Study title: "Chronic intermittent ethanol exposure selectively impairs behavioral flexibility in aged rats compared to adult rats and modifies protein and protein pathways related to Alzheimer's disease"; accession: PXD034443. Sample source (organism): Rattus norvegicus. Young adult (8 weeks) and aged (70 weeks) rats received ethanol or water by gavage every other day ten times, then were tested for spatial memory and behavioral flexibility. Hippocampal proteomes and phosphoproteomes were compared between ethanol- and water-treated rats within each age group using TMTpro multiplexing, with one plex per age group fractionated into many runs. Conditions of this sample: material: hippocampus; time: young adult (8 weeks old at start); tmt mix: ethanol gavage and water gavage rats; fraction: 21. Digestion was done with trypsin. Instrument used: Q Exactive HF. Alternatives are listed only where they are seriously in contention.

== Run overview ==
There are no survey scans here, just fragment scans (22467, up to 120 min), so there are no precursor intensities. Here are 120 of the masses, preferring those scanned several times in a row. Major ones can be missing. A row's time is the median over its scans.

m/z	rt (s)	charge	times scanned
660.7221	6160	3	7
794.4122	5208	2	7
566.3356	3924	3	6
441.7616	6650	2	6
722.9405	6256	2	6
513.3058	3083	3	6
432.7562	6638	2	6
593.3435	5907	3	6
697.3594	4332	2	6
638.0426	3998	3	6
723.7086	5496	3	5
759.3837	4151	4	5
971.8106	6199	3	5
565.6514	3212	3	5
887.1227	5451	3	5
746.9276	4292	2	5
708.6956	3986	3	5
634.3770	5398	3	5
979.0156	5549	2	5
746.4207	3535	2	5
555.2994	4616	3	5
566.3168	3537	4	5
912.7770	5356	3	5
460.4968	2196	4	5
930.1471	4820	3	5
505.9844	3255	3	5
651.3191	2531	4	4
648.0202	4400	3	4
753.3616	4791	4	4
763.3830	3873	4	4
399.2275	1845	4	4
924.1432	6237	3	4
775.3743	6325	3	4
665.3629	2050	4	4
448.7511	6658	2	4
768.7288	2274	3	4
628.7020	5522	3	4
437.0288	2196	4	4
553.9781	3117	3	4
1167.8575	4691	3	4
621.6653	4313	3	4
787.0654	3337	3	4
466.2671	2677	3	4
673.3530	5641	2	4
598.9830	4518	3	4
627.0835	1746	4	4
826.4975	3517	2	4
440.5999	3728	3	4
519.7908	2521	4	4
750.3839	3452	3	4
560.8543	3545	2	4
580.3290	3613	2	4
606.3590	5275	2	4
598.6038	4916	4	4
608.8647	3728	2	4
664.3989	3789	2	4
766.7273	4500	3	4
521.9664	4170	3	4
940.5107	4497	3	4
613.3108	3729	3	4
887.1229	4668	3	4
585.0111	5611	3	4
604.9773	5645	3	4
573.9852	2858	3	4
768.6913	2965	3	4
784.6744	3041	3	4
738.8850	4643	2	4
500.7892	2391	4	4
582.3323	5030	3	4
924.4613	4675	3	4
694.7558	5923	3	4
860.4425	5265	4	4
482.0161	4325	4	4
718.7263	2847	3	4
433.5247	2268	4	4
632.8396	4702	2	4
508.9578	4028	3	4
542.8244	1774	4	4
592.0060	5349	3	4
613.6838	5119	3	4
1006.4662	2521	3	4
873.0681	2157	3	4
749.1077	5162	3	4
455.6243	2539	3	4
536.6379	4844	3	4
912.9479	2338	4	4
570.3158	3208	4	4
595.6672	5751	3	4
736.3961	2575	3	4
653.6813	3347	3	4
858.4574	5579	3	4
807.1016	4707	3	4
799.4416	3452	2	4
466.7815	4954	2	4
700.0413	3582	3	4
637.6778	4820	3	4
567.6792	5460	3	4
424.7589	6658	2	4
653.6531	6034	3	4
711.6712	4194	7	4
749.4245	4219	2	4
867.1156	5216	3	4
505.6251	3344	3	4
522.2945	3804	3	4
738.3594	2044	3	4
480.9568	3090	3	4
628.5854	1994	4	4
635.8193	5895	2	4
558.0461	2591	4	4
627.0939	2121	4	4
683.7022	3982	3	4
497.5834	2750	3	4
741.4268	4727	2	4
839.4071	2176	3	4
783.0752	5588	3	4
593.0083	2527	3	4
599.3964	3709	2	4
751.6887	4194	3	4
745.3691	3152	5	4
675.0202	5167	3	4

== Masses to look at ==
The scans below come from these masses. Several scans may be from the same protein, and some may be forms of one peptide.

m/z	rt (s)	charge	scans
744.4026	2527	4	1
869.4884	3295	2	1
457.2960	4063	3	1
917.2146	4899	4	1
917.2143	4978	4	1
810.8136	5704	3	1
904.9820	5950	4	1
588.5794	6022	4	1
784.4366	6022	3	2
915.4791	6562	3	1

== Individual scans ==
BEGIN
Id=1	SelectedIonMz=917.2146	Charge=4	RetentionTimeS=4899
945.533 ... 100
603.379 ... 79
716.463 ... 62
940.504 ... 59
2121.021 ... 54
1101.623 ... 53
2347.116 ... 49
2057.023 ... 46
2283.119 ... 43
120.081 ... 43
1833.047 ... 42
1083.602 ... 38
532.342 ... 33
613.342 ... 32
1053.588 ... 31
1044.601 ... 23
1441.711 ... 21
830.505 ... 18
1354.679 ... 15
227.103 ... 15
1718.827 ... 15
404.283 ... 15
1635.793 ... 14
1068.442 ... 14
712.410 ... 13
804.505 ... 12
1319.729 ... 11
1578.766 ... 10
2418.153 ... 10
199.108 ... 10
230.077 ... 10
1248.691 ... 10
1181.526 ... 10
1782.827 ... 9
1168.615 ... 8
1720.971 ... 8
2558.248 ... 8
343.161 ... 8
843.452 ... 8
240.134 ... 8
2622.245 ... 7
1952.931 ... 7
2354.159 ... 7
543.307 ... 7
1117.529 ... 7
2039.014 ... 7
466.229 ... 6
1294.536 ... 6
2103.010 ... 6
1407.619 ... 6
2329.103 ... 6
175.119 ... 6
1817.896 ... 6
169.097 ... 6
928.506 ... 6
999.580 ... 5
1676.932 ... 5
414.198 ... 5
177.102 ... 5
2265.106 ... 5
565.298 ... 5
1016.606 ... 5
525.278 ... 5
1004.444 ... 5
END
ID: [+304.2071]-VQALNDVGFAPEPAAVM[+15.9949]GHSGEDLPMVAPGNVR
Estimated probability: 0.99
Source protein: Neuronal cell adhesion molecule (Nrcam, P97686)
Annotation: 175.119 is y_1 +R, 613.342 is y_6, 712.410 is y_7 +V, 843.452 is y_8 +M, 940.504 is y_9 +P, 1053.588 is y_10 +L, 1168.615 is y_11 +D, 1354.679 is y_13 +GE, 1441.711 is y_14 +S, 1578.766 is y_15 +H, 1635.793 is y_16 +G, 1782.827 is y_17 +M[+15.9949], 1952.931 is y_19 +AV, 2121.021 is y_21 +PA, 2347.116 is y_23 +PE, 2418.153 is y_24 +A, 2622.245 is y_26 +GF, 404.283 is b_1 +[+304.2071]-V, 532.342 is b_2 +Q, 603.379 is b_3 +A, 716.463 is b_4 +L, 830.505 is b_5 +N, 945.533 is b_6 +D, 1044.601 is b_7 +V, 1101.623 is b_8 +G, 1248.691 is b_9 +F, 1319.729 is b_10 +A, 525.278 is y_5-17, 1718.827 is y_17-64, 1817.896 is y_18-64, 2057.023 is y_21-64, 2103.010 is y_21-18, 2283.119 is y_23-64, 2329.103 is y_23-18, 2354.159 is y_24-64, 2558.248 is y_26-64, 928.506 is b_6-17, 1016.606 is a_7, 169.097 is AP internal, 199.108 is PE-28 internal, 227.103 is PE internal, 230.077 is ND internal, 240.134 is PAA internal, 343.161 is LND internal, 414.198 is ALND internal, 466.229 is PEPAA internal, 565.298 is PEPAAV internal, 120.081 is imm F

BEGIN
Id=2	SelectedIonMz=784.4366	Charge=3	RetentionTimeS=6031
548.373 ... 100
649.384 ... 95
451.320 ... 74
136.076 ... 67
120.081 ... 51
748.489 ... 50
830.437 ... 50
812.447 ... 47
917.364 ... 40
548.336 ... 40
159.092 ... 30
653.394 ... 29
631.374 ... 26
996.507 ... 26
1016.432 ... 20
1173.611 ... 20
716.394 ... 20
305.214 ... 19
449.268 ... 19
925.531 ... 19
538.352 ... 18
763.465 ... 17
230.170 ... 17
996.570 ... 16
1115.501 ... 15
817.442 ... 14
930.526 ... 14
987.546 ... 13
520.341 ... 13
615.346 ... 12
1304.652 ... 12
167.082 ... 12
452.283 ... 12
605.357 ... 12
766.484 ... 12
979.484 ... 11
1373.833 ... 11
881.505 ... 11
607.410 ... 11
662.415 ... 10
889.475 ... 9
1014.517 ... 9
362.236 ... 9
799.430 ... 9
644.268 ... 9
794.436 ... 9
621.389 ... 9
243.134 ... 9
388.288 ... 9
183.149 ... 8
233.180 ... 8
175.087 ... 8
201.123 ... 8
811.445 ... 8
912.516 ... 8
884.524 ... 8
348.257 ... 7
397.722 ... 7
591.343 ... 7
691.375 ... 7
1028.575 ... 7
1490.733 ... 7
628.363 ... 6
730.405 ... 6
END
ID: [+304.2071]-FTYTLGEGMWLPLSK[+304.2071]
Estimated probability: 0.98
Source protein: RCG46046 (Astn1, A6ID38)
Annotation: 451.320 is y_1 +K[+304.2071], 538.352 is y_2 +S, 748.489 is y_4 +PL, 452.283 is b_1 +[+304.2071]-F, 716.394 is b_3 +TY, 817.442 is b_4 +T, 930.526 is b_5 +L, 987.546 is b_6 +G, 1173.611 is b_8 +EG, 1304.652 is b_9 +M, 1490.733 is b_10 +W, 520.341 is y_2-18, 799.430 is b_4-18, 912.516 is b_5-18, 120.081 is imm F, 136.076 is imm Y, 159.092 is imm W, 305.214 is intact tag

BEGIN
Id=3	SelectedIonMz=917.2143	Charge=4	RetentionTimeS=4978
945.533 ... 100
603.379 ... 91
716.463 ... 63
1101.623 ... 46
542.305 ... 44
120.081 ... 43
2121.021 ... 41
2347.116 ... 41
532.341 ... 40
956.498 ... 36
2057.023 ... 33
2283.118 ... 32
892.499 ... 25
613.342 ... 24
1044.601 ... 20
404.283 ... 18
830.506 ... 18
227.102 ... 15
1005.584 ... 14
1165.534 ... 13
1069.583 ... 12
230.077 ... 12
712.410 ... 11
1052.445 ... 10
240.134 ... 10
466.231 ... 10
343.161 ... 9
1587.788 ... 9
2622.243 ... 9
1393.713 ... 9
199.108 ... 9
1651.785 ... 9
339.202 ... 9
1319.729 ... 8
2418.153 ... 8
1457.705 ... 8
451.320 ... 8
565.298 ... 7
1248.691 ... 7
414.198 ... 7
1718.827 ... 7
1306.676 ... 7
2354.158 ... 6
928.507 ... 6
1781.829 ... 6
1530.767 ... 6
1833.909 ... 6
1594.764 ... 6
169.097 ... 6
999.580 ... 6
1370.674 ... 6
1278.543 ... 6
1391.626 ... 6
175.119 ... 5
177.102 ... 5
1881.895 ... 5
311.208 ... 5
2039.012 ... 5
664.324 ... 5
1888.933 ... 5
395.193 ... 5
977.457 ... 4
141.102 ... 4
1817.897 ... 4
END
Same precursor as scan 1. A modification may sit on another residue here, which would move the fragments between the two sites. Recurring here: that scan's b_10, y_1, y_6, y_7, y_21, y_23, y_24 and y_26.
ID: [+304.2071]-VQALNDVGFAPEPAAVMGHSGEDLPM[+15.9949]VAPGNVR
Estimated probability: 0.99
Source protein: Neuronal cell adhesion molecule (Nrcam, P97686)
Annotation: 175.119 is y_1 +R, 542.305 is y_5, 613.342 is y_6 +A, 712.410 is y_7 +V, 956.498 is y_9 +PM[+15.9949], 1069.583 is y_10 +L, 1370.674 is y_13 +GED, 1457.705 is y_14 +S, 1594.764 is y_15 +H, 1651.785 is y_16 +G, 1881.895 is y_18 +VM, 2121.021 is y_21 +PAA, 2347.116 is y_23 +PE, 2418.153 is y_24 +A, 2622.243 is y_26 +GF, 404.283 is b_1 +[+304.2071]-V, 532.341 is b_2 +Q, 603.379 is b_3 +A, 716.463 is b_4 +L, 830.506 is b_5 +N, 945.533 is b_6 +D, 1044.601 is b_7 +V, 1101.623 is b_8 +G, 1248.691 is b_9 +F, 1319.729 is b_10 +A, 892.499 is y_9-64, 1005.584 is y_10-64, 1306.676 is y_13-64, 1393.713 is y_14-64, 1530.767 is y_15-64, 1587.788 is y_16-64, 1718.827 is y_17-64, 1817.897 is y_18-64, 1888.933 is y_19-64, 2057.023 is y_21-64, 2283.118 is y_23-64, 2354.158 is y_24-64, 928.507 is b_6-17, 141.102 is AP-28 internal, 169.097 is AP internal, 199.108 is PE-28 internal, 227.102 is PE internal, 230.077 is ND internal, 240.134 is PAA internal, 339.202 is PAAV internal, 343.161 is LND internal, 395.193 is APEP internal, 414.198 is ALND internal, 466.231 is PEPAA internal, 565.298 is PEPAAV internal, 120.081 is imm F

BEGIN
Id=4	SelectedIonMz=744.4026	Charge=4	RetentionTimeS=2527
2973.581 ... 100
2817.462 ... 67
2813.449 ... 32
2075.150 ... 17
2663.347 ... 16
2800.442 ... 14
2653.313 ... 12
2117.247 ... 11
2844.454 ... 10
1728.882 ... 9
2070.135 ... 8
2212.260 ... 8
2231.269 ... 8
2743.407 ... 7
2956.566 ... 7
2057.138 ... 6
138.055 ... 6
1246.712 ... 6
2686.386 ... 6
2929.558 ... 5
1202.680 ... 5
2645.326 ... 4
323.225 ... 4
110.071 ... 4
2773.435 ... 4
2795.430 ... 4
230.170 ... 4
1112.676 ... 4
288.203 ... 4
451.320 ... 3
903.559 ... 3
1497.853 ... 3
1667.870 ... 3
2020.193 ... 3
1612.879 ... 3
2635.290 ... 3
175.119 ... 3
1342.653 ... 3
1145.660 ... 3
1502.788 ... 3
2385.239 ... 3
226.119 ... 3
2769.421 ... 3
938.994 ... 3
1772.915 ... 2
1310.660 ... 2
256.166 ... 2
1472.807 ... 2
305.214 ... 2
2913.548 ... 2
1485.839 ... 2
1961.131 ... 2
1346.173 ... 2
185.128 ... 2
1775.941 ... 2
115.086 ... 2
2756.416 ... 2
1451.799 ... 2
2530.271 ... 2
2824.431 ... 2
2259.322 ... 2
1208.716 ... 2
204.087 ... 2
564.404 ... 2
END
ID: [+304.2071]-ERPPTFLTPEGNESHK[+304.2071]EELR
Estimated probability: 0.90
Source protein: Neuronal cell adhesion molecule (Nrcam, P97686)
Annotation: 175.119 is y_1 +R, 288.203 is y_2 +L, 1202.680 is y_7, 1502.788 is y_10 +GNE, 1728.882 is y_12 +PE, 2385.239 is y_18, 1145.660 is b_7, 1246.712 is b_8 +T, 1472.807 is b_10 +PE, 1772.915 is b_13 +GNE, 110.071 is imm H, 305.214 is intact tag

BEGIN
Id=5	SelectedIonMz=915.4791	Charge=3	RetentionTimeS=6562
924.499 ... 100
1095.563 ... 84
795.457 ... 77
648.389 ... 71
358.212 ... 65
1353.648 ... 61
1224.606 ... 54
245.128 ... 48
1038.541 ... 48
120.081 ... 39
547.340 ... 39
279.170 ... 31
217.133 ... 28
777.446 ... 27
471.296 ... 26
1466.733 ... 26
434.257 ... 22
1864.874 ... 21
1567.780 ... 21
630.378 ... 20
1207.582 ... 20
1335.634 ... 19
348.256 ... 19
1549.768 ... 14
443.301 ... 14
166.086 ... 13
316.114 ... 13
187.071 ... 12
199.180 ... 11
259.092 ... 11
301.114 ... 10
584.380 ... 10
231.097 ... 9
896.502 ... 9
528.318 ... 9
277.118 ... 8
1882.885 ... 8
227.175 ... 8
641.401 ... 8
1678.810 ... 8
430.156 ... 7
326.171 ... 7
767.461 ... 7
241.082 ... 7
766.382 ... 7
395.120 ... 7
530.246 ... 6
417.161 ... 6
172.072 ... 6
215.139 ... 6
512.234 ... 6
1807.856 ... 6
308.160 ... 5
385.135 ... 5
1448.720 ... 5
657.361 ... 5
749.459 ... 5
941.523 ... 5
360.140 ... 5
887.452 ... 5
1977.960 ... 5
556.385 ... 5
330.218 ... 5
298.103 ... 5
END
ID: no peptide assigned

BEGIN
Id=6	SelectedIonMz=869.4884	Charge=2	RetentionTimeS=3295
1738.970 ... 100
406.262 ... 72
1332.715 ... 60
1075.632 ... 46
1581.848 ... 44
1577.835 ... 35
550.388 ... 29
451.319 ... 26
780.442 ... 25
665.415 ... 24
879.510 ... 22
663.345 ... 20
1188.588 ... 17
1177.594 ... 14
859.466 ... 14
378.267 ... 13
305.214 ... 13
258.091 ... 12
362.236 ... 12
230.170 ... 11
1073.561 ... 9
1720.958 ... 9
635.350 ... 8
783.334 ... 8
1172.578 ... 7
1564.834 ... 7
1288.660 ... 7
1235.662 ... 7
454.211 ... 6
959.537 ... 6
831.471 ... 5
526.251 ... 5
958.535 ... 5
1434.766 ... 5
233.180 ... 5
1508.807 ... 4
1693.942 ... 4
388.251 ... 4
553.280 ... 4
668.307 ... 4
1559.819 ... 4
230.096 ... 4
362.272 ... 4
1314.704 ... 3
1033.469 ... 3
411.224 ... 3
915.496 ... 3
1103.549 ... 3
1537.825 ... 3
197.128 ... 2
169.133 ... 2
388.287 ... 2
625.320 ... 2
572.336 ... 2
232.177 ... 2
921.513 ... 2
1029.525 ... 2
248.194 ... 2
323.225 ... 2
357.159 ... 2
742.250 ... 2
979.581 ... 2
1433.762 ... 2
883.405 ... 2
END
ID: [+304.2071]-TPC[+57.0215]PVVDDVK[+304.2071]
Estimated probability: 0.99
Source protein: RCG46046 (Astn1, A6ID38)
Annotation: 451.319 is y_1 +K[+304.2071], 550.388 is y_2 +V, 665.415 is y_3 +D, 780.442 is y_4 +D, 879.510 is y_5 +V, 1075.632 is y_7 +PV, 1235.662 is y_8 +C[+57.0215], 1332.715 is y_9 +P, 406.262 is b_1 +[+304.2071]-T, 663.345 is b_3 +PC[+57.0215], 859.466 is b_5 +PV, 958.535 is b_6 +V, 1073.561 is b_7 +D, 1188.588 is b_8 +D, 1314.704 is y_9-18, 378.267 is a_1, 635.350 is a_3, 831.471 is a_5, 169.133 is PV-28 internal, 197.128 is PV internal, 230.096 is PC[+57.0215]-28 internal, 258.091 is PC[+57.0215] internal, 357.159 is C[+57.0215]PV internal, 411.224 is PVVD internal, 454.211 is PC[+57.0215]PV internal, 526.251 is PVVDD internal, 553.280 is PC[+57.0215]PVV internal, 625.320 is PVVDDV internal, 668.307 is PC[+57.0215]PVVD internal, 305.214 is intact tag

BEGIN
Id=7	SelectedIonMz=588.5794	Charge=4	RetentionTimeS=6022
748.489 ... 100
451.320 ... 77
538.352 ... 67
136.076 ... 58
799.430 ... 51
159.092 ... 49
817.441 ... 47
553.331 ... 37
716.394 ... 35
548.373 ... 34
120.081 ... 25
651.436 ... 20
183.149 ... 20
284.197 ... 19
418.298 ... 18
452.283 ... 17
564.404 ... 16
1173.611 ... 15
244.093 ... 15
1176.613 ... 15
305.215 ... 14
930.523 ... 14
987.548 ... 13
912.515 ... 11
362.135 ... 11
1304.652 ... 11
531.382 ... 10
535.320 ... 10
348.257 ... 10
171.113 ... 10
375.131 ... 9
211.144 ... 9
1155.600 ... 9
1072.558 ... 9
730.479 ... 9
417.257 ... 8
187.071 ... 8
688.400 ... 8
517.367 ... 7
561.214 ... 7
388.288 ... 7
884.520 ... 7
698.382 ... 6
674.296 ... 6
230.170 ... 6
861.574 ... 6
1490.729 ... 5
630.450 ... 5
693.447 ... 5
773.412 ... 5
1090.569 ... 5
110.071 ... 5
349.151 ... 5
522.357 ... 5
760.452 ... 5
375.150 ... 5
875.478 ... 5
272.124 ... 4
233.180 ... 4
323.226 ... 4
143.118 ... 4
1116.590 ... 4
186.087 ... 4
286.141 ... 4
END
The same neutral mass as scan 2, in a different charge state and at about the same time. Shared peaks include that scan's b_5, b_6, b_8, b_9, b_10, y_1, y_2 and y_4.
ID: [+304.2071]-FTYTLGEGMWLPLSK[+304.2071]
Estimated probability: 0.99
Source protein: RCG46046 (Astn1, A6ID38)
Annotation: 451.320 is y_1 +K[+304.2071], 538.352 is y_2 +S, 651.436 is y_3 +L, 748.489 is y_4 +P, 861.574 is y_5 +L, 452.283 is b_1 +[+304.2071]-F, 553.331 is b_2 +T, 716.394 is b_3 +Y, 817.441 is b_4 +T, 930.523 is b_5 +L, 987.548 is b_6 +G, 1116.590 is b_7 +E, 1173.611 is b_8 +G, 1304.652 is b_9 +M, 1490.729 is b_10 +W, 730.479 is y_4-18, 535.320 is b_2-18, 698.382 is b_3-18, 799.430 is b_4-18, 912.515 is b_5-18, 1155.600 is b_8-18, 688.400 is a_3, 143.118 is LG-28 internal, 171.113 is LG internal, 183.149 is LP-28 internal, 187.071 is GE internal, 211.144 is LP internal, 244.093 is GEG internal, 375.131 is GEGM internal, 375.150 is GMW internal, 120.081 is imm F, 136.076 is imm Y, 159.092 is imm W, 305.215 is intact tag

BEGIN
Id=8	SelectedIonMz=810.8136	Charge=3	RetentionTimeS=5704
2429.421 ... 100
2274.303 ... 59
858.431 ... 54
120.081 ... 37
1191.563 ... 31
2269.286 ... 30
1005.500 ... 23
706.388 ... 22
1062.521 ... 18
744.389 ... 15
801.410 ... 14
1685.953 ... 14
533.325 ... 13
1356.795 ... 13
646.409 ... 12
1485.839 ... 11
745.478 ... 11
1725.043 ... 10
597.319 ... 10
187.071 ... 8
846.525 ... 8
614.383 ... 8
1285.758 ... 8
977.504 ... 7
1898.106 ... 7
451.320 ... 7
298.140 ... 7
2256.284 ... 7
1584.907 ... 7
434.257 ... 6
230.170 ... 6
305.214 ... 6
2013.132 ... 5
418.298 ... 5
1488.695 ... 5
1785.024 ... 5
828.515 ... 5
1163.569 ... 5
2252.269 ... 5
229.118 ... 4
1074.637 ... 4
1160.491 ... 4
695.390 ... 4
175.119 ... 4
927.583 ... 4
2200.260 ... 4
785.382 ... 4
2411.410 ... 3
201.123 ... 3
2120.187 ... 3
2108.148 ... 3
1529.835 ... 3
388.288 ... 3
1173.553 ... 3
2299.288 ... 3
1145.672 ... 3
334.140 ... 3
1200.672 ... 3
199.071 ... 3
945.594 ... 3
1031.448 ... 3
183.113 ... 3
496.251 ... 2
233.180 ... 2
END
ID: [+304.2071]-LDLVTVEAFK[+304.2071]PIFSSR
Estimated probability: 0.99
Source protein: Proteasome assembly chaperone 1 (Psmg1, A0A8I6A4K6)
Annotation: 175.119 is y_1 +R, 496.251 is y_4 +FSS, 706.388 is y_6 +PI, 1285.758 is y_8 +FK[+304.2071], 1356.795 is y_9 +A, 1485.839 is y_10 +E, 1584.907 is y_11 +V, 1685.953 is y_12 +T, 1785.024 is y_13 +V, 1898.106 is y_14 +L, 2013.132 is y_15 +D, 418.298 is b_1 +[+304.2071]-L, 533.325 is b_2 +D, 646.409 is b_3 +L, 745.478 is b_4 +V, 846.525 is b_5 +T, 945.594 is b_6 +V, 1074.637 is b_7 +E, 1145.672 is b_8 +A, 1725.043 is b_10 +FK[+304.2071], 828.515 is b_5-18, 927.583 is b_6-18, 120.081 is imm F, 305.214 is intact tag

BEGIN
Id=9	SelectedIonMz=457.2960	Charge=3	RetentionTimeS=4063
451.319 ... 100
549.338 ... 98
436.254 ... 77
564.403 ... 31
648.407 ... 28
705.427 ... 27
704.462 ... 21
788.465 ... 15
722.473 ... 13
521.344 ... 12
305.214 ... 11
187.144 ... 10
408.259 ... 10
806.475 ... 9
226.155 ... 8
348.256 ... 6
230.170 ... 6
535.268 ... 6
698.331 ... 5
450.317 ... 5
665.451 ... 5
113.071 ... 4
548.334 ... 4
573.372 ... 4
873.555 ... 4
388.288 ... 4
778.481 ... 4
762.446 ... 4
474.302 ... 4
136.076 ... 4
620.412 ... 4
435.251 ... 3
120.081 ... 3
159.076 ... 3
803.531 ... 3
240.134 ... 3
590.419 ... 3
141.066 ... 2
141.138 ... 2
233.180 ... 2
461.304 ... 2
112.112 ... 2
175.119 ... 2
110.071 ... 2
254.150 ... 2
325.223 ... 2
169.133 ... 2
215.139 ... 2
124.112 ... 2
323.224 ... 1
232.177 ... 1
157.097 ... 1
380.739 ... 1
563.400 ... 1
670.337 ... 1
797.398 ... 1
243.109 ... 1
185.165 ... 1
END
ID: [+304.2071]-MIVGTLK[+304.2071]
Estimated probability: 0.99
Source protein: U6 snRNA-associated Sm-like protein LSm8 (Lsm8, A6IE42)
Annotation: 451.319 is y_1 +K[+304.2071], 564.403 is y_2 +L, 665.451 is y_3 +T, 722.473 is y_4 +G, 436.254 is b_1 +[+304.2071]-M, 549.338 is b_2 +I, 648.407 is b_3 +V, 705.427 is b_4 +G, 806.475 is b_5 +T, 704.462 is y_4-18, 803.531 is y_5-18, 788.465 is b_5-18, 408.259 is a_1, 521.344 is a_2, 620.412 is a_3, 778.481 is a_5, 141.066 is GT-18 internal, 157.097 is VG internal, 159.076 is GT internal, 187.144 is TL-28 internal, 215.139 is TL internal, 305.214 is intact tag

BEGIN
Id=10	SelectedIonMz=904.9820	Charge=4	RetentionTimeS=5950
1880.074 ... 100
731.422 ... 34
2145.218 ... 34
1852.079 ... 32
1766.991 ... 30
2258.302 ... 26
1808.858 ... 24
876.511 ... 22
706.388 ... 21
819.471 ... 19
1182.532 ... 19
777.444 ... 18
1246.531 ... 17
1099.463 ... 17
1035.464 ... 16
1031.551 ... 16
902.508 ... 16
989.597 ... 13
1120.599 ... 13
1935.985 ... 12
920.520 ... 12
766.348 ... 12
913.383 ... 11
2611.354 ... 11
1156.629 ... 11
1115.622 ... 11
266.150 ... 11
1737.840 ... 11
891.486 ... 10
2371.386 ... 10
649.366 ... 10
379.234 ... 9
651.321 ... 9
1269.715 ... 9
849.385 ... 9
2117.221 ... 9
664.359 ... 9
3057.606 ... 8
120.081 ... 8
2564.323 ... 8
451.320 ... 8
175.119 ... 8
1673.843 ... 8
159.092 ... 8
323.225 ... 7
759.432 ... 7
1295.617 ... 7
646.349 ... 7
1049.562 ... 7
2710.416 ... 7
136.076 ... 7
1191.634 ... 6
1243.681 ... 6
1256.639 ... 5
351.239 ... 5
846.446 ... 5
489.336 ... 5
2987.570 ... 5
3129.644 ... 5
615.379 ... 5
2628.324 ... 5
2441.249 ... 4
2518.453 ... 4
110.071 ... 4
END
ID: [+304.2071]-SGQSLVLPC[+57.0215]RPPIGLPPAIIFWM[+15.9949]DNSFQR
Estimated probability: 0.99
Source protein: Neuronal cell adhesion molecule (Nrcam, P97686)
Annotation: 175.119 is y_1 +R, 651.321 is y_5, 766.348 is y_6 +D, 913.383 is y_7 +M[+15.9949], 1099.463 is y_8 +W, 1246.531 is y_9 +F, 1737.840 is y_14, 2628.324 is y_22, 664.359 is b_4, 777.444 is b_5 +L, 876.511 is b_6 +V, 989.597 is b_7 +L, 1766.991 is b_14, 1880.074 is b_15 +L, 2145.218 is b_18 +PPA, 2258.302 is b_19 +I, 2371.386 is b_20 +I, 2518.453 is b_21 +F, 849.385 is y_7-64, 1035.464 is y_8-64, 1182.532 is y_9-64, 1295.617 is y_10-64, 1673.843 is y_14-64, 2564.323 is y_22-64, 646.349 is b_4-18, 759.432 is b_5-18, 1852.079 is a_15, 2117.221 is a_18, 266.150 is PPA internal, 379.234 is LPPA internal, 120.081 is imm F, 159.092 is imm W

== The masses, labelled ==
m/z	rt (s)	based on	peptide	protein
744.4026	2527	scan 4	[+304.2071]-ERPPTFLTPEGNESHK[+304.2071]EELR	Nrcam
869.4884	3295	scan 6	[+304.2071]-TPC[+57.0215]PVVDDVK[+304.2071]	Astn1
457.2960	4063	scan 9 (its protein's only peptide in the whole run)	[+304.2071]-MIVGTLK[+304.2071]	Lsm8 (rests on one peptide)
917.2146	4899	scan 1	[+304.2071]-VQALNDVGFAPEPAAVM[+15.9949]GHSGEDLPMVAPGNVR	Nrcam
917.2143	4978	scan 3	[+304.2071]-VQALNDVGFAPEPAAVMGHSGEDLPM[+15.9949]VAPGNVR	Nrcam
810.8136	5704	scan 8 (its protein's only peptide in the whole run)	[+304.2071]-LDLVTVEAFK[+304.2071]PIFSSR	Psmg1 (rests on one peptide)
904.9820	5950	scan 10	[+304.2071]-SGQSLVLPC[+57.0215]RPPIGLPPAIIFWM[+15.9949]DNSFQR	Nrcam
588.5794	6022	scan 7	[+304.2071]-FTYTLGEGMWLPLSK[+304.2071]	Astn1
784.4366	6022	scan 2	[+304.2071]-FTYTLGEGMWLPLSK[+304.2071]	Astn1
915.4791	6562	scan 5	no label	-

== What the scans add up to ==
- Scans 1, 3, 4 and 10: 3 peptides of Neuronal cell adhesion molecule (Nrcam, P97686). These scans cover residues 159-187, 265-284 and 821-853 of its 1214 residues.
- Scans 2, 6 and 7: 2 peptides of RCG46046 (Astn1, A6ID38). These scans cover residues 542-556 and 1151-1160 of its 1302 residues.